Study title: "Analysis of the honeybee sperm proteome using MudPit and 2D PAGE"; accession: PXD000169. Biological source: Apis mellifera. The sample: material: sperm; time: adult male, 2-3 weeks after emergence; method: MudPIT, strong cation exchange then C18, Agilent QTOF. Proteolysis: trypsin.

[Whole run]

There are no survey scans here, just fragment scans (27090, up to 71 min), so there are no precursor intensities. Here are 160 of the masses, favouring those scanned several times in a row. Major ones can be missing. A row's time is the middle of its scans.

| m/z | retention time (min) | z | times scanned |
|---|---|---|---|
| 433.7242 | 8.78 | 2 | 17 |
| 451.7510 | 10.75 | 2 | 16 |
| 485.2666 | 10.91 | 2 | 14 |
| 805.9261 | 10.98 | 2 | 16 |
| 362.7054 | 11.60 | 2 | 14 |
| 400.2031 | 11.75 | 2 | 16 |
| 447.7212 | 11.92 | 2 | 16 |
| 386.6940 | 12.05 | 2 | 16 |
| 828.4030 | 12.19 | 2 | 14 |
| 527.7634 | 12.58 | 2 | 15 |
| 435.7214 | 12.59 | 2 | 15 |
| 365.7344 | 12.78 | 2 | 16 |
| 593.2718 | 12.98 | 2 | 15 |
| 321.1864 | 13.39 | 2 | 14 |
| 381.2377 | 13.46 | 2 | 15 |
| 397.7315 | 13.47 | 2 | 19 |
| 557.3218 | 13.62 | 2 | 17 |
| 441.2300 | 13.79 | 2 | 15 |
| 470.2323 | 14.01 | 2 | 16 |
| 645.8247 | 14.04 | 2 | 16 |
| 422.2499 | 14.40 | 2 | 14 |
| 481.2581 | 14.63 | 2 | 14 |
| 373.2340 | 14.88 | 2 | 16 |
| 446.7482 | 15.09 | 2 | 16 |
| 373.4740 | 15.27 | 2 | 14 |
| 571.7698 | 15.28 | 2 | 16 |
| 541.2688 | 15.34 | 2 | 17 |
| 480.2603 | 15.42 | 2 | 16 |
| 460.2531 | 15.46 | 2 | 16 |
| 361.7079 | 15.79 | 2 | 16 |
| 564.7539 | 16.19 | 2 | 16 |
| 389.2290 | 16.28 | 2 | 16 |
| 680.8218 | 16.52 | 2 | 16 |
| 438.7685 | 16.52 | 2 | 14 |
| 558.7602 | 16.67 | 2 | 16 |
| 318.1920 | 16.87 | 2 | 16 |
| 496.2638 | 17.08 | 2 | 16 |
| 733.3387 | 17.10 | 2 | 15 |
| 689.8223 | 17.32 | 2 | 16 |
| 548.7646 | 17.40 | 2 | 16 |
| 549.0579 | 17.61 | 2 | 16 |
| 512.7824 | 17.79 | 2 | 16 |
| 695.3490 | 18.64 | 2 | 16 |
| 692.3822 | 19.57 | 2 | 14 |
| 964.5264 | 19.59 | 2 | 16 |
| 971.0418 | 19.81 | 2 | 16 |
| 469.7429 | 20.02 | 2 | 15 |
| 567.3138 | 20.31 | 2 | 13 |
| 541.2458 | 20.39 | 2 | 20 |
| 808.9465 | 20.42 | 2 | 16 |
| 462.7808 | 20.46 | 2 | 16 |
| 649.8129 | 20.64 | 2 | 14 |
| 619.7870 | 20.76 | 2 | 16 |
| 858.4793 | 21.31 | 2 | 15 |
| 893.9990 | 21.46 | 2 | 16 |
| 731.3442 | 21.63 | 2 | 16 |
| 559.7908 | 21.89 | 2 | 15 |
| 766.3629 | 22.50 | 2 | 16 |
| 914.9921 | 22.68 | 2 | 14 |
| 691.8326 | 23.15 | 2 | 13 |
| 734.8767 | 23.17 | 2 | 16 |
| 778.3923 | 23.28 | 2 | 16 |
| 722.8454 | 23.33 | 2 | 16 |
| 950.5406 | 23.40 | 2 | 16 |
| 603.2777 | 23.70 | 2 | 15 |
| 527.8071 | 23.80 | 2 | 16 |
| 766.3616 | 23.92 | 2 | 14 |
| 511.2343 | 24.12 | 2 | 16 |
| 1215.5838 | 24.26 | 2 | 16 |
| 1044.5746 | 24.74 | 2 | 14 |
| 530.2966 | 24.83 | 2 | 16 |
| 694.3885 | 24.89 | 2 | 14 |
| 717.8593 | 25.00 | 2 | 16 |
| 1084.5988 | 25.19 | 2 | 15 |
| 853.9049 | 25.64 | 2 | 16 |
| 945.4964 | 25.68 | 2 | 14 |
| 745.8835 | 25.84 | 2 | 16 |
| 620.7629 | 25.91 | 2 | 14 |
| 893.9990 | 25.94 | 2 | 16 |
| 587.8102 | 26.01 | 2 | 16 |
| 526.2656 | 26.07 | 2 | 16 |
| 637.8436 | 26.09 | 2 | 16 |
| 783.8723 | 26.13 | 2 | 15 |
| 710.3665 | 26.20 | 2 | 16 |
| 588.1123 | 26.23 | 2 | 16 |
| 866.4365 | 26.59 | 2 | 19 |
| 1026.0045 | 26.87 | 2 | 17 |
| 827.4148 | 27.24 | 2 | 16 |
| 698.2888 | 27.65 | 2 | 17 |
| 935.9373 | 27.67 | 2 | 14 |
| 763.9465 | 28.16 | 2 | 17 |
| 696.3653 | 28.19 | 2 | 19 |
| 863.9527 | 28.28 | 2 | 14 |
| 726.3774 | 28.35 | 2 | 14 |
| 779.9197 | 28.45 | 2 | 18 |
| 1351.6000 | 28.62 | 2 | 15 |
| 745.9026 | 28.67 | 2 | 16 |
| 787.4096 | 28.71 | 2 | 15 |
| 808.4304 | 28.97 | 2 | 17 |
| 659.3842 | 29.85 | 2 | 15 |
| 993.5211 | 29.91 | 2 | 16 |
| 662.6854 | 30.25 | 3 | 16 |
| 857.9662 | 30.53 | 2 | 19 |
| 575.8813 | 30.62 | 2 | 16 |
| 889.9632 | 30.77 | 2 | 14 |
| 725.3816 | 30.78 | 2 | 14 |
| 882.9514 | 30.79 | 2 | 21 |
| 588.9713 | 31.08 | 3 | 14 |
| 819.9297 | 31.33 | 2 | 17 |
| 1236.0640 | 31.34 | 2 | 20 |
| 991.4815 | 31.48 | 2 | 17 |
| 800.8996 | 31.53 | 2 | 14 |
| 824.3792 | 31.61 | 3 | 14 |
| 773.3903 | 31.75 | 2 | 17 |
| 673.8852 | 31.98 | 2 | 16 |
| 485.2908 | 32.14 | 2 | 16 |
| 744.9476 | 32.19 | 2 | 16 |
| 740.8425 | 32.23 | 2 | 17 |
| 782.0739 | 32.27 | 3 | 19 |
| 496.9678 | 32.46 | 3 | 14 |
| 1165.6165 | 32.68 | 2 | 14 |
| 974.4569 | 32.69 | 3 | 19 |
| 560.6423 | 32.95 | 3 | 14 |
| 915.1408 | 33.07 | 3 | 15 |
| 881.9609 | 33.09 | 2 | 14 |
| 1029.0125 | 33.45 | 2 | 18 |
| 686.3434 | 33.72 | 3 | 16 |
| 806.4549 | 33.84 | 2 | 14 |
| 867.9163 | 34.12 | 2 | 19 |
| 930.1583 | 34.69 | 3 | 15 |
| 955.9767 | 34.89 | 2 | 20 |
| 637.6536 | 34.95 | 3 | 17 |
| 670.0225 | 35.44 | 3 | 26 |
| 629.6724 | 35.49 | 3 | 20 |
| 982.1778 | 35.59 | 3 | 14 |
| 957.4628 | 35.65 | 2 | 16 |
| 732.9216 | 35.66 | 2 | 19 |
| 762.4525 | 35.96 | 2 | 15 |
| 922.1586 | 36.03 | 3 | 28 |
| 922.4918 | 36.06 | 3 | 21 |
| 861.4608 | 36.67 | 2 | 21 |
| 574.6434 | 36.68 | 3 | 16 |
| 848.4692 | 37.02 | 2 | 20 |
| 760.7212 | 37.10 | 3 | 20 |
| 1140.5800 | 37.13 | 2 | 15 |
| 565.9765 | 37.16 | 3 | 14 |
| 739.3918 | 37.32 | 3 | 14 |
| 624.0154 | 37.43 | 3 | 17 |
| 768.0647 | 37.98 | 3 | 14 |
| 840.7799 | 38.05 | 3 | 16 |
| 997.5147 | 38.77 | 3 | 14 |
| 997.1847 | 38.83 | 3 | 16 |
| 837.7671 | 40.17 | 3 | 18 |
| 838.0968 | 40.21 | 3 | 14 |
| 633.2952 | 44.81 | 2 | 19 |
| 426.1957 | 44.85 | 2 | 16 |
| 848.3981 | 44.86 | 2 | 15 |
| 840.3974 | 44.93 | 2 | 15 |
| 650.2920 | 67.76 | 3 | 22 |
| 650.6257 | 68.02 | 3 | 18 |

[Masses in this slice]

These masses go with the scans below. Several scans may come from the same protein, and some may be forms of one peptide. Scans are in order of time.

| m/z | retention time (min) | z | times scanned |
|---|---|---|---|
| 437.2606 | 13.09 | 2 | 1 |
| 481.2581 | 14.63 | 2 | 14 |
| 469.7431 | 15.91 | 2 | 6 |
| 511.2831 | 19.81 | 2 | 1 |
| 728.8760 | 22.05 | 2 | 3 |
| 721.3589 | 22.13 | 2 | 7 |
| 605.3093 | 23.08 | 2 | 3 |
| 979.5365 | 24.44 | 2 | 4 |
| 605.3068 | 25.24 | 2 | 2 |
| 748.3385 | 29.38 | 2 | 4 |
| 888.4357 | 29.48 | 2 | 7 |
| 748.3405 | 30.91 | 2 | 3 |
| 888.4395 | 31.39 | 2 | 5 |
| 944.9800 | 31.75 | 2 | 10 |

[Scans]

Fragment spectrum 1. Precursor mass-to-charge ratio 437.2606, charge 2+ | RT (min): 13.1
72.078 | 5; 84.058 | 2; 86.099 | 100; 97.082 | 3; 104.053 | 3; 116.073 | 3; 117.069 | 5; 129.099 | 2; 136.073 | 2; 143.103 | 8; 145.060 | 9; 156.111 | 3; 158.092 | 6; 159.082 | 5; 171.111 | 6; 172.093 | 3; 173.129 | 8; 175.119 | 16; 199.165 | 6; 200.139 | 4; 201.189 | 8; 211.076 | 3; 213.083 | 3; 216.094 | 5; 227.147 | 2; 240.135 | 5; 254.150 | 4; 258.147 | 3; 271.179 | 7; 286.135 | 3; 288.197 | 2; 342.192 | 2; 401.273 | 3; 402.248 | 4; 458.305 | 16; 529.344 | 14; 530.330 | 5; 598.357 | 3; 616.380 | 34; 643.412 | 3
ID: SGLSAGLLR (confidence 99%)
From: Mitochondrial 2-oxoglutarate/malate carrier protein-like (LOC412424, A0A7M7GM89)
Annotated peaks:
86.10 L/I immonium
117.07 a2
145.06 b2
158.09 y1-NH3
171.11 GL internal
175.12 y1
216.09 SAG internal
240.14 b3-H2O
258.15 b3
271.18 y2-NH3
288.20 y2
401.27 y3
458.31 y4
529.34 y5
598.36 y6-H2O
616.38 y6

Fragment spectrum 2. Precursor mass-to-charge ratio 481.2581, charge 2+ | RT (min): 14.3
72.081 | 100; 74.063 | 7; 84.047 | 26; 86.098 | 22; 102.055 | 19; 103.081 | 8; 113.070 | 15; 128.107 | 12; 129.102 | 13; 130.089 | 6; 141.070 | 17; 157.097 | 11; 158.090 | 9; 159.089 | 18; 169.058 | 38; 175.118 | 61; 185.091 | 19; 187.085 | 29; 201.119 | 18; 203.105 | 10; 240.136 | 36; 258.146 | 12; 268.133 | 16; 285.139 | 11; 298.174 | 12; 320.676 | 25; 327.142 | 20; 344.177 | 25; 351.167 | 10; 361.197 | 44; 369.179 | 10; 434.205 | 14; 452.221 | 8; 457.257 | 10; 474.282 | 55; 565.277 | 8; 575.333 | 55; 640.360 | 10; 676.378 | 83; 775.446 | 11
ID: unassigned

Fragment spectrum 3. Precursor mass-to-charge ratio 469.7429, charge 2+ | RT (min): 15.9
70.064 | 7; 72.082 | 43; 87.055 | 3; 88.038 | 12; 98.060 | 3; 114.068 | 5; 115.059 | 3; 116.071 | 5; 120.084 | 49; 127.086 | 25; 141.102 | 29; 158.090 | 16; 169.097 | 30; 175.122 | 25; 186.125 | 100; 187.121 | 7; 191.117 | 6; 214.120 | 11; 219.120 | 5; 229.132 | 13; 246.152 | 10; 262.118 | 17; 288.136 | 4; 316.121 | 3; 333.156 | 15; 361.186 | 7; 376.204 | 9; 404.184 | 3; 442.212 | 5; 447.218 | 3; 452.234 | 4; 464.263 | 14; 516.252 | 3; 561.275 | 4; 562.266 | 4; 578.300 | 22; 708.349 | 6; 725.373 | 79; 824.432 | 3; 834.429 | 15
ID: NVFNAFAR (confidence 99%)
From: Mitochondrial 2-oxoglutarate/malate carrier protein-like (LOC412424, A0A7M7GM89)
Annotated peaks:
72.08 V immonium
87.06 a1
120.08 F immonium
158.09 y1-NH3
175.12 y1
186.13 a2
214.12 b2
229.13 y2-NH3
246.15 y2
262.12 FN internal
333.16 FNA internal
361.19 b3
376.20 y3-NH3
447.22 y4-NH3
464.26 y4
561.28 y5-NH3
578.30 y5
708.35 y6-NH3
725.37 y6
824.43 y7

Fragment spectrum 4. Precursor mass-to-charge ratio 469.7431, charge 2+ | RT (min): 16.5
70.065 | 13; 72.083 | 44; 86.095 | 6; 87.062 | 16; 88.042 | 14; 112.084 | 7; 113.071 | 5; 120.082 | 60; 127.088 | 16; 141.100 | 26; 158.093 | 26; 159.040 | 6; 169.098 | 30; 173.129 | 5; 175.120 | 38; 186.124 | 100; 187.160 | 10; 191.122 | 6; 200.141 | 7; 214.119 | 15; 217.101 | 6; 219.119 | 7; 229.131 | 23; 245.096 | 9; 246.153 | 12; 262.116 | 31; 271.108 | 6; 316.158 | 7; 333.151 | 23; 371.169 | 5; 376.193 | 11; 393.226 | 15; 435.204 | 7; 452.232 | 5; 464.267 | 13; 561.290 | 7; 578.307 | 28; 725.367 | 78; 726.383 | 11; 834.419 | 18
The same precursor as scan 3. Recurring here: scan 3's b2, y1, y2, y4, y5 and y6.
ID: NVFNAFAR (confidence 98%)
From: Mitochondrial 2-oxoglutarate/malate carrier protein-like (LOC412424, A0A7M7GM89)
Annotated peaks:
72.08 V immonium
112.08 R-NH3 immonium
120.08 F immonium
158.09 y1-NH3
175.12 y1
186.12 a2
214.12 b2
229.13 y2-NH3
246.15 y2
262.12 FN internal
333.15 FNA internal
376.19 y3-NH3
393.23 y3
464.27 y4
561.29 y5-NH3
578.31 y5
725.37 y6

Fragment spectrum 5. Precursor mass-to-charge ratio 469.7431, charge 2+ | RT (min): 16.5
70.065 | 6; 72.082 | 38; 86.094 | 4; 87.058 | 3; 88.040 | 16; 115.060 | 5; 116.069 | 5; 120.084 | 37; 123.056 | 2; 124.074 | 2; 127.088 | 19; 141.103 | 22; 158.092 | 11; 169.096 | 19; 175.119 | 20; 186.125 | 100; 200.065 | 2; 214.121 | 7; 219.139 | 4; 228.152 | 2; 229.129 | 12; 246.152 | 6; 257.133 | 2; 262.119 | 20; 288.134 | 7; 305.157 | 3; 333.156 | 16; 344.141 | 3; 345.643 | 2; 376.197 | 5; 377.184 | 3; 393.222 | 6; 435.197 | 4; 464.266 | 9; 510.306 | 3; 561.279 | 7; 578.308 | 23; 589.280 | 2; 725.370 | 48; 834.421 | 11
Same precursor as scan 4 and at about the same time. The peaks in common include scan 4's b2, y1, y2, y3, y4, y5 and y6.
ID: NVFNAFAR (confidence 99%)
From: Mitochondrial 2-oxoglutarate/malate carrier protein-like (LOC412424, A0A7M7GM89)
Annotated peaks:
72.08 V immonium
87.06 a1
158.09 y1-NH3
175.12 y1
186.13 a2
214.12 b2
229.13 y2-NH3
246.15 y2
262.12 FN internal
333.16 FNA internal
376.20 y3-NH3
393.22 y3
464.27 y4
561.28 y5-NH3
578.31 y5
725.37 y6

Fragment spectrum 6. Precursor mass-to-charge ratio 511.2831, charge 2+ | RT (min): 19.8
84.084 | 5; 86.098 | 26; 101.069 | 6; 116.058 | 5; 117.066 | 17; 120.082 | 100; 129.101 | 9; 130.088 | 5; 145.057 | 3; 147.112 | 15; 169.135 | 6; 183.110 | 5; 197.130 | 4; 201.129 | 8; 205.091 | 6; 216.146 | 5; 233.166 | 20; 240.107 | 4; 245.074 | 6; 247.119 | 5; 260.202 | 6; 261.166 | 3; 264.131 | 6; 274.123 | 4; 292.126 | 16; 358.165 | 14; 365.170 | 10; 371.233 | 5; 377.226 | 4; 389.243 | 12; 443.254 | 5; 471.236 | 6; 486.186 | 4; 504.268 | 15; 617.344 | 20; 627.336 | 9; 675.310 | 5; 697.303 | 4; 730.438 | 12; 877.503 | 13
ID: SGFLLDEIK (confidence 99%)
From: Radial spoke head protein 3 homolog isoform X1 (LOC410202, A0A7M7R650)
Annotated peaks:
86.10 L/I immonium
117.07 a2
120.08 F immonium
129.10 y1-H2O
130.09 y1-NH3
145.06 b2
147.11 y1
245.07 DE internal
260.20 y2
264.13 a3
274.12 b3-H2O
292.13 b3
358.17 LDE internal
371.23 y3-H2O
389.24 y3
504.27 y4
617.34 y5
730.44 y6
877.50 y7

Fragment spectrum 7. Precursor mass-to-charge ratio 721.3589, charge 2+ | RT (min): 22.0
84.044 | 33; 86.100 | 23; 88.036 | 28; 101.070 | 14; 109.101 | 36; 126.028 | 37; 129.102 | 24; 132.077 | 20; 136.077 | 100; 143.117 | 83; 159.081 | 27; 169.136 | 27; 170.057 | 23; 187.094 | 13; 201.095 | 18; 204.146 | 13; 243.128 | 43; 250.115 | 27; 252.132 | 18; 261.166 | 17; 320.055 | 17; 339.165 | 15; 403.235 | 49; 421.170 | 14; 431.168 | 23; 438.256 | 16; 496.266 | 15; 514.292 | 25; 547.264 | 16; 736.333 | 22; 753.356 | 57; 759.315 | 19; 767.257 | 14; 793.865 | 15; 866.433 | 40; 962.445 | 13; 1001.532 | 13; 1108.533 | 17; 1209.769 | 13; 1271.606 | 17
ID: GIYNQLQEYWK (confidence 99%)
From: Mitochondrial 2-oxoglutarate/malate carrier protein-like (LOC412424, A0A7M7GM89)
Annotated peaks:
84.04 E-H2O immonium
101.07 Q immonium
129.10 y1-H2O
136.08 Y immonium
143.12 a2
421.17 QEY internal
496.27 y3
736.33 y5-NH3
753.36 y5
866.43 y6
1108.53 y8
1271.61 y9

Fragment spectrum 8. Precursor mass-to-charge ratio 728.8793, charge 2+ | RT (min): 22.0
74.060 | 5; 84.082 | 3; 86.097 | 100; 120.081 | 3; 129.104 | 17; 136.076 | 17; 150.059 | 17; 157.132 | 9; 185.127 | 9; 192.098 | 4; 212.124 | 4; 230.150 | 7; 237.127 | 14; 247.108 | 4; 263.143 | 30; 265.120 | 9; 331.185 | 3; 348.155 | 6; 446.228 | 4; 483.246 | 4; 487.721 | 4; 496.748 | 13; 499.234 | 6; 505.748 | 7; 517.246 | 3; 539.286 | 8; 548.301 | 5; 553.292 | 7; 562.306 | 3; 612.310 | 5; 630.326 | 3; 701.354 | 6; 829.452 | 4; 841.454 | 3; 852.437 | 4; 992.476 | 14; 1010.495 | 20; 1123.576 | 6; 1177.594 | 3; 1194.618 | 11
ID: YTTKPNFGTLALM (confidence 99%)
From: Mitochondrial 2-oxoglutarate/malate carrier protein-like (LOC412424, A0A7M7GM89)
Annotated peaks:
74.06 T immonium
84.08 K-NH3 immonium
86.10 L/I immonium
120.08 F immonium
136.08 Y immonium
150.06 y1
157.13 LA-CO internal
185.13 LA internal
230.15 TK internal
237.13 a2
247.11 b2-H2O
263.14 y2
265.12 b2
348.16 b3-H2O
446.23 b8-H2O^2
496.75 b9-H2O^2
505.75 b9^2
517.25 PNFGT internal
548.30 y5
553.29 b10-H2O^2
562.31 b10^2
630.33 PNFGTL internal
852.44 b7
992.48 b9-H2O
1010.50 b9
1123.58 b10
1177.59 b11-NH3
1194.62 b11

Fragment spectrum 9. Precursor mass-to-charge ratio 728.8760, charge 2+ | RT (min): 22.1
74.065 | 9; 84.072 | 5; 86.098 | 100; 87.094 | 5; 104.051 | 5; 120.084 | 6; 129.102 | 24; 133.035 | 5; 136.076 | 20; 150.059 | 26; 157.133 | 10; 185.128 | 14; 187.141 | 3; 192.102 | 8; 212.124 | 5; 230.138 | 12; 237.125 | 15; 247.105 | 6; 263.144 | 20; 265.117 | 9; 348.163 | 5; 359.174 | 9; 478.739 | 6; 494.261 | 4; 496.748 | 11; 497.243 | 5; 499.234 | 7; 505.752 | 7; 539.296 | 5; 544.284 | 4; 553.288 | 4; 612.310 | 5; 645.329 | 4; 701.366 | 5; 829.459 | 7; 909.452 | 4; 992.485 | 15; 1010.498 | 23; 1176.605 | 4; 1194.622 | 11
Same precursor as scan 8 and at about the same time. Shared peaks include scan 8's b2, b9, b9^2, b11, y1 and y2.
ID: YTTKPNFGTLALM (confidence 99%)
From: Mitochondrial 2-oxoglutarate/malate carrier protein-like (LOC412424, A0A7M7GM89)
Annotated peaks:
86.10 L/I immonium
104.05 M immonium
120.08 F immonium
136.08 Y immonium
150.06 y1
157.13 LA-CO internal
185.13 LA internal
237.13 a2
247.11 b2-H2O
263.14 y2
265.12 b2
359.17 PNF internal
494.26 b4
496.75 b9-H2O^2
497.24 b9-NH3^2
505.75 b9^2
553.29 b10-H2O^2
909.45 b8
992.49 b9-H2O
1010.50 b9
1176.61 b11-H2O
1194.62 b11

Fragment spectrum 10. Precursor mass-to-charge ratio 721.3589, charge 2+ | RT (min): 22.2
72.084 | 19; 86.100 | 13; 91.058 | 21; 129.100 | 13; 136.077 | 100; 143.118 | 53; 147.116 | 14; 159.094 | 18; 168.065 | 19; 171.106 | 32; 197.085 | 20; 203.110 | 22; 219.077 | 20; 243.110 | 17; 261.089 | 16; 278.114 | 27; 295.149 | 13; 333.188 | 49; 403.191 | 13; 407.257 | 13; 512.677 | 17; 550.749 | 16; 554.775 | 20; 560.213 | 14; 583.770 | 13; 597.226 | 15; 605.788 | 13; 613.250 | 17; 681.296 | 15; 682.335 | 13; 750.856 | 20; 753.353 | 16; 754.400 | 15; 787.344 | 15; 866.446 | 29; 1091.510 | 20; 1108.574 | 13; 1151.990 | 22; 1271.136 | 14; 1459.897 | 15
ID: GIYNQLQEYWK (confidence 99%)
From: Mitochondrial 2-oxoglutarate/malate carrier protein-like (LOC412424, A0A7M7GM89)
Annotated peaks:
129.10 y1-H2O
136.08 Y immonium
143.12 a2
147.12 y1
159.09 W immonium
333.19 y2
554.78 y8^2
753.35 y5
866.45 y6
1091.51 b9-H2O
1108.57 y8

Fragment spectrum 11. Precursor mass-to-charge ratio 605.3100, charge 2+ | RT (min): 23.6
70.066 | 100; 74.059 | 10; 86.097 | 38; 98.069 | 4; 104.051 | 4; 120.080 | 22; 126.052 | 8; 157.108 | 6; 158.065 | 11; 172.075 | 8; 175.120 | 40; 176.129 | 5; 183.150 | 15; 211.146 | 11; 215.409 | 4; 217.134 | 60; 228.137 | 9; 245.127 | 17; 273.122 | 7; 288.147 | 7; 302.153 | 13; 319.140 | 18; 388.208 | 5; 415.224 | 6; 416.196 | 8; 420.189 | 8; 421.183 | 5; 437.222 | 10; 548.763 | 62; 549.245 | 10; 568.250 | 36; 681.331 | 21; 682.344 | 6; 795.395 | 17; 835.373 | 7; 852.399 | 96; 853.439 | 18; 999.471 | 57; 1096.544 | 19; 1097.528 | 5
ID: IPFGNIMFDR (confidence 99%)
From: Radial spoke head protein 3 homolog isoform X1 (LOC410202, A0A7M7R650)
Annotated peaks:
70.07 P immonium
86.10 L/I immonium
104.05 M immonium
120.08 F immonium
157.11 y1-H2O
172.08 GN internal
175.12 y1
183.15 a2
211.15 b2
217.13 PF-CO internal
228.14 NI internal
245.13 PF internal
273.12 y2-NH3
302.15 PFG internal
319.14 FGN internal
415.22 b4
416.20 PFGN internal
420.19 y3-NH3
437.22 y3
548.76 y9^2
568.25 y4
681.33 y5
682.34 y5 iso1
795.40 y6
835.37 y7-NH3
852.40 y7
999.47 y8
1096.54 y9

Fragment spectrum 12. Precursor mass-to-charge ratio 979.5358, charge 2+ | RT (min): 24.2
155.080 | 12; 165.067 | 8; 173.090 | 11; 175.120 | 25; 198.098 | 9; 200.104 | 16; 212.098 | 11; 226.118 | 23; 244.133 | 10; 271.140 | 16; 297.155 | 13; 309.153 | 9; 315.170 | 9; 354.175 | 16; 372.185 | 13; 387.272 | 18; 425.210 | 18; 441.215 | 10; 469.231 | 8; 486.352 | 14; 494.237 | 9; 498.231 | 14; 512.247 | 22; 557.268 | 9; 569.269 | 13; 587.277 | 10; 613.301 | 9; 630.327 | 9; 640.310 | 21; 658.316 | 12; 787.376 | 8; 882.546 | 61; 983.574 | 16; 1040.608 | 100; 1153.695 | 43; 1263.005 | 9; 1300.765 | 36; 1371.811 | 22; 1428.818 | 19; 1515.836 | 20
ID: AATAGASGAFIGTPAEVVLVR (confidence 99%)
From: Mitochondrial 2-oxoglutarate/malate carrier protein-like (LOC412424, A0A7M7GM89)
Annotated peaks:
155.08 AT-H2O internal
173.09 AT internal
175.12 y1
200.10 AGA internal
226.12 b3-H2O
244.13 b3
297.16 b4-H2O
315.17 b4
354.18 b5-H2O
372.19 b5
387.27 y3
425.21 b6-H2O
486.35 y4
512.25 b7-H2O
569.27 b8-H2O
587.28 b8
630.33 a9
640.31 b9-H2O
658.32 b9
787.38 b10-H2O
882.55 y8
983.57 y9
1040.61 y10
1153.70 y11
1300.77 y12
1371.81 y13
1428.82 y14
1515.84 y15

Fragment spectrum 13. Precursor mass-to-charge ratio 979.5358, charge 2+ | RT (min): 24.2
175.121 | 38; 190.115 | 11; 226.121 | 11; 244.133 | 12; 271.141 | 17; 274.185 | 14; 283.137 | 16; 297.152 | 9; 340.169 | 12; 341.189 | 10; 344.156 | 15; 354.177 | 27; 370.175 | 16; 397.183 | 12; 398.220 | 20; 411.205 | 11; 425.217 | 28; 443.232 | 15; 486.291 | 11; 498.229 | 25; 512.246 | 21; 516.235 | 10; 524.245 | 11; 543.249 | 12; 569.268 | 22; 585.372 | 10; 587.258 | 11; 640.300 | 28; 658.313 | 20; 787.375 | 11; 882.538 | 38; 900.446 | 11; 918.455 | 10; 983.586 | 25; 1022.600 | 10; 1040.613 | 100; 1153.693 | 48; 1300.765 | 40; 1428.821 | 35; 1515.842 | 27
Same precursor as scan 12 and at about the same time. Shared peaks include that scan's y1, y8, y9, y10, y11, y12, y14 and y15.
ID: AATAGASGAFIGTPAEVVLVR (confidence 99%)
From: Mitochondrial 2-oxoglutarate/malate carrier protein-like (LOC412424, A0A7M7GM89)
Annotated peaks:
175.12 y1
226.12 b3-H2O
244.13 b3
274.19 y2
297.15 b4-H2O
354.18 b5-H2O
425.22 b6-H2O
443.23 b6
512.25 b7-H2O
569.27 b8-H2O
587.26 b8
640.30 b9-H2O
658.31 b9
787.38 b10-H2O
882.54 y8
900.45 b11-H2O
918.46 b11
983.59 y9
1022.60 y10-H2O
1040.61 y10
1153.69 y11
1300.77 y12
1428.82 y14
1515.84 y15

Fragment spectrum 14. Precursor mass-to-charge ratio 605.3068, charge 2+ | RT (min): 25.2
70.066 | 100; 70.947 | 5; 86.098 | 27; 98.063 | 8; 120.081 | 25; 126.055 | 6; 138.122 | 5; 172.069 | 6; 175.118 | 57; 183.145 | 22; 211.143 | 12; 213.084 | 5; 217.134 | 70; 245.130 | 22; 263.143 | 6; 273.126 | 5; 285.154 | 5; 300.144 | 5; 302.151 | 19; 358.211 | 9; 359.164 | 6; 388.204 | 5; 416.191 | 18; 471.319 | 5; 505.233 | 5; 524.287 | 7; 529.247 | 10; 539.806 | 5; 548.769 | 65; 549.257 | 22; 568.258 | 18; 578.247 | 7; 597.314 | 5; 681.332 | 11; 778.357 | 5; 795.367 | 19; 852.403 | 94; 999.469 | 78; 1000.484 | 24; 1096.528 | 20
The same precursor as scan 11, but 2 min later. Shared peaks include scan 11's b2, y1, y4, y5, y7, y8, y9 and y9^2.
ID: IPFGNIMFDR (confidence 99%)
From: Radial spoke head protein 3 homolog isoform X1 (LOC410202, A0A7M7R650)
Annotated peaks:
70.07 P immonium
86.10 L/I immonium
120.08 F immonium
172.07 GN internal
175.12 y1
183.15 a2
211.14 b2
217.13 PF-CO internal
245.13 PF internal
273.13 y2-NH3
285.15 GNI internal
302.15 PFG internal
358.21 b3
416.19 PFGN internal
548.77 y9^2
568.26 y4
681.33 y5
778.36 y6-NH3
795.37 y6
852.40 y7
999.47 y8
1000.48 y8 iso1
1096.53 y9

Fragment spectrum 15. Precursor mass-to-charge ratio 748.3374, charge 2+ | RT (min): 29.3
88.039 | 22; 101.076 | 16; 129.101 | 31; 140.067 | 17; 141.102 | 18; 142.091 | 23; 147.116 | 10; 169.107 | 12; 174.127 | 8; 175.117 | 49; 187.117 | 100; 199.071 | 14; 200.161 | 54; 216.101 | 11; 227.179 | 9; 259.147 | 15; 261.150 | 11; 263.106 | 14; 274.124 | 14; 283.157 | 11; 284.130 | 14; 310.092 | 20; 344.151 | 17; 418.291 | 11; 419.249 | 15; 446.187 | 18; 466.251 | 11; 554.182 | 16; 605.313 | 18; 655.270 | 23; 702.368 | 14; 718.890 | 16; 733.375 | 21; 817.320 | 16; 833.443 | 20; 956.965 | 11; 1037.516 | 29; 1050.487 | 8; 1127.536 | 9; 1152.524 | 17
ID: DVEDGFMPWLMR (confidence 99%)
From: Radial spoke head protein 3 homolog isoform X1 (LOC410202, A0A7M7R650)
Annotated peaks:
88.04 a1
175.12 y1
344.15 b3
419.25 y3
605.31 y4
702.37 y5
833.44 y6
1037.52 y8
1152.52 y9

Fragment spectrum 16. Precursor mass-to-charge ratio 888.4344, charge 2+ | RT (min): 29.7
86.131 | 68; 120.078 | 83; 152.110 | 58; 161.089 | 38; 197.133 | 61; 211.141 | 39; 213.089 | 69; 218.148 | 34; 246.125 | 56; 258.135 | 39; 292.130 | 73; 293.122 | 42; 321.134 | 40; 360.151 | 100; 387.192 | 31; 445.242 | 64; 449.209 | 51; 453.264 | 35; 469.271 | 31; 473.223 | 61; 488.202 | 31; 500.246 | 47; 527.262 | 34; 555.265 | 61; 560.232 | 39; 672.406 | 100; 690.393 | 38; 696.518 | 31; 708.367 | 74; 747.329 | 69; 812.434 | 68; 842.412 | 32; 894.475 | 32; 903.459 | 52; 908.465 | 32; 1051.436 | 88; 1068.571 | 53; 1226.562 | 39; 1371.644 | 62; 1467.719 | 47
ID: SGFLTTFNSMPFDIAK (confidence 90%)
From: Mitochondrial 2-oxoglutarate/malate carrier protein-like (LOC412424, A0A7M7GM89)
Annotated peaks:
120.08 F immonium
218.15 y2
292.13 b3
387.19 b4-H2O
690.39 y6
908.47 y8
1371.64 y12
1467.72 y13-NH3

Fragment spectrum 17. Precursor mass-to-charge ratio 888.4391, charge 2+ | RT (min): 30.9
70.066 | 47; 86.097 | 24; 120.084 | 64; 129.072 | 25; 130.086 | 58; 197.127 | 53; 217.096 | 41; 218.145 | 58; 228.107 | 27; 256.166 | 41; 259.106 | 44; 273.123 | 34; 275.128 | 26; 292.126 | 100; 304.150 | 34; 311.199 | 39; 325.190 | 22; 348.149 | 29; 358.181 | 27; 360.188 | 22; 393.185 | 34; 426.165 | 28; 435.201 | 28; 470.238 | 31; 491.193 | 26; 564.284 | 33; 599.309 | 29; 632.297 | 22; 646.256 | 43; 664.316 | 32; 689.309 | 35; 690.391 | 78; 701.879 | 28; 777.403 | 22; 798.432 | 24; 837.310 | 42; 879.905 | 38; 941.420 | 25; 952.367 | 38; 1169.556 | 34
The same precursor as scan 16. The peaks in common include that scan's b3, y2 and y6.
ID: SGFLTTFNSMPFDIAK (confidence 75%)
From: Mitochondrial 2-oxoglutarate/malate carrier protein-like (LOC412424, A0A7M7GM89), if the peptide is right
Annotated peaks:
70.07 P immonium
86.10 L/I immonium
120.08 F immonium
130.09 y1-NH3
218.15 y2
292.13 b3
491.19 MPFD internal
690.39 y6
879.91 precursor-NH3^2
1169.56 y10

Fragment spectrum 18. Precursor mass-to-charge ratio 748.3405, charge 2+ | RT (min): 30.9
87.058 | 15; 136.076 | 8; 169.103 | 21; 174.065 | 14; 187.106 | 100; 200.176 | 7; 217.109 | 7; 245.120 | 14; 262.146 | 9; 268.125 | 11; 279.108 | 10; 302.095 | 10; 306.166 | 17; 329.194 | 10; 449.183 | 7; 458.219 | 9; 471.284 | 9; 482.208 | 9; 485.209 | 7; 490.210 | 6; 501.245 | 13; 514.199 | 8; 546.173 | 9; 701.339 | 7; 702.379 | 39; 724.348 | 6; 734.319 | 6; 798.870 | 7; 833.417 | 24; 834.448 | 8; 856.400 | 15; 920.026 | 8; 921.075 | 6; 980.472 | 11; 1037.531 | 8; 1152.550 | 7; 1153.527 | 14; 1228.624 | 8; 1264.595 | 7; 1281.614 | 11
ID: DVEDGFMPWLMR (confidence 99%)
From: Radial spoke head protein 3 homolog isoform X1 (LOC410202, A0A7M7R650)
Annotated peaks:
187.11 a2
306.17 y2
702.38 y5
833.42 y6
980.47 y7
1037.53 y8
1152.55 y9
1264.60 y10-NH3
1281.61 y10

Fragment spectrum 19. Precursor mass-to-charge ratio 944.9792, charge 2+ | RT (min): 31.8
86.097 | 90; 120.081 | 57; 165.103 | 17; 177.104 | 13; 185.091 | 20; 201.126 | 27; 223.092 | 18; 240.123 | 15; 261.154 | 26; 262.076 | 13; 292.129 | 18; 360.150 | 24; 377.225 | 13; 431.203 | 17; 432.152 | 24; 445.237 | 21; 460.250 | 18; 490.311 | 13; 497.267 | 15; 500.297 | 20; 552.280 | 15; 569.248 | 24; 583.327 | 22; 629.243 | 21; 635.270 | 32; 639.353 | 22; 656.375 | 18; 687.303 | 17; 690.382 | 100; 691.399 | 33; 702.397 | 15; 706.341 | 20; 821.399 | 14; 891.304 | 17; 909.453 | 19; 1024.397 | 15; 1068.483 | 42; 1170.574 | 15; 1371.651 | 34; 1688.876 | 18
ID: LSGFLTTFNSMPFDIAK (confidence 80%)
From: Mitochondrial 2-oxoglutarate/malate carrier protein-like (LOC412424, A0A7M7GM89), if the peptide is right
Annotated peaks:
86.10 L/I immonium
120.08 F immonium
201.13 b2
292.13 SGF internal
360.15 PFD internal
500.30 b5-H2O
690.38 y6
702.40 b7-H2O
821.40 y7
1371.65 y12
1688.88 y15

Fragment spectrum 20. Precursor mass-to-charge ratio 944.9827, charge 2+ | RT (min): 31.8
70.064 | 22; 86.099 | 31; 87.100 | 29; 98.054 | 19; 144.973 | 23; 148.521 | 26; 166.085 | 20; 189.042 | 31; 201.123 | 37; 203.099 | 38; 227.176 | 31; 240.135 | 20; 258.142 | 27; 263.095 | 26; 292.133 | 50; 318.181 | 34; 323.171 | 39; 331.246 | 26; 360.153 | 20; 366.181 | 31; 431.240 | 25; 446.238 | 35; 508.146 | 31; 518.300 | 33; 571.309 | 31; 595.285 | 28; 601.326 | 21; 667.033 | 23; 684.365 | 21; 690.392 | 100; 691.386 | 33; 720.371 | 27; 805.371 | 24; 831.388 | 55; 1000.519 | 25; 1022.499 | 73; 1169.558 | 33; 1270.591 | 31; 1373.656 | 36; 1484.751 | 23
Relative to scan 16, this peptide measures about 113.10 Da heavier. Recurring here: scan 16's y6. Shifted by that mass: that scan's y2 to 331.25 (y3 here), y12 to 1484.75 (y13 here).
ID: LSGFLTTFNSMPFDIAK (confidence 99%)
From: Mitochondrial 2-oxoglutarate/malate carrier protein-like (LOC412424, A0A7M7GM89)
Annotated peaks:
70.06 P immonium
86.10 a1
201.12 b2
240.14 b3-H2O
258.14 b3
292.13 SGF internal
318.18 GFL internal
331.25 y3
360.15 PFD internal
518.30 b5
601.33 b6-H2O
690.39 y6
691.39 y6 iso1
720.37 b7
1022.50 y9
1169.56 y10
1270.59 y11
1484.75 y13

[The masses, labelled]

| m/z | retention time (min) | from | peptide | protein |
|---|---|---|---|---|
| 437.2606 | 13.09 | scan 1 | SGLSAGLLR | Mitochondrial 2-oxoglutarate/malate carrier protein-like (A0A7M7GM89) |
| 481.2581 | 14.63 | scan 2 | no label | - |
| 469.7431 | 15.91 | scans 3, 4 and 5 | NVFNAFAR | Mitochondrial 2-oxoglutarate/malate carrier protein-like (A0A7M7GM89) |
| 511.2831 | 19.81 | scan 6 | SGFLLDEIK | Radial spoke head protein 3 homolog isoform X1 (A0A7M7R650) |
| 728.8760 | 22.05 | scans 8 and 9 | YTTKPNFGTLALM | Mitochondrial 2-oxoglutarate/malate carrier protein-like (A0A7M7GM89) |
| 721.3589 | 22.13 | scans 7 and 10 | GIYNQLQEYWK | Mitochondrial 2-oxoglutarate/malate carrier protein-like (A0A7M7GM89) |
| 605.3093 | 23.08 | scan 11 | IPFGNIMFDR | Radial spoke head protein 3 homolog isoform X1 (A0A7M7R650) |
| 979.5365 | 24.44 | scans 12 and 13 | AATAGASGAFIGTPAEVVLVR | Mitochondrial 2-oxoglutarate/malate carrier protein-like (A0A7M7GM89) |
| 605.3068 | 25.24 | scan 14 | IPFGNIMFDR | Radial spoke head protein 3 homolog isoform X1 (A0A7M7R650) |
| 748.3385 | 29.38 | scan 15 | DVEDGFMPWLMR | Radial spoke head protein 3 homolog isoform X1 (A0A7M7R650) |
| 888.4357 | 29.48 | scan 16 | SGFLTTFNSMPFDIAK | Mitochondrial 2-oxoglutarate/malate carrier protein-like (A0A7M7GM89) |
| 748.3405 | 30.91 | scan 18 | DVEDGFMPWLMR | Radial spoke head protein 3 homolog isoform X1 (A0A7M7R650) |
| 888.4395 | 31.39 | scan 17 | SGFLTTFNSMPFDIAK (uncertain) | Mitochondrial 2-oxoglutarate/malate carrier protein-like (A0A7M7GM89), if the peptide is right |
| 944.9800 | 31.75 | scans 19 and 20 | LSGFLTTFNSMPFDIAK | Mitochondrial 2-oxoglutarate/malate carrier protein-like (A0A7M7GM89) |

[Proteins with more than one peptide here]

- Scans 1, 3, 4, 5, 7, 8, 9, 10, 12, 13, 16 and 20: 7 peptides of Mitochondrial 2-oxoglutarate/malate carrier protein-like (LOC412424, A0A7M7GM89). These scans cover residues 55-63, 73-83, 86-119, 136-143 and 201-217 of its 282 residues. Scans 17 and 19 may belong here too.
- Scans 6, 11, 14, 15 and 18: 3 peptides of Radial spoke head protein 3 homolog isoform X1 (LOC410202, A0A7M7R650). These scans cover residues 250-259, 487-495 and 497-508 of its 580 residues.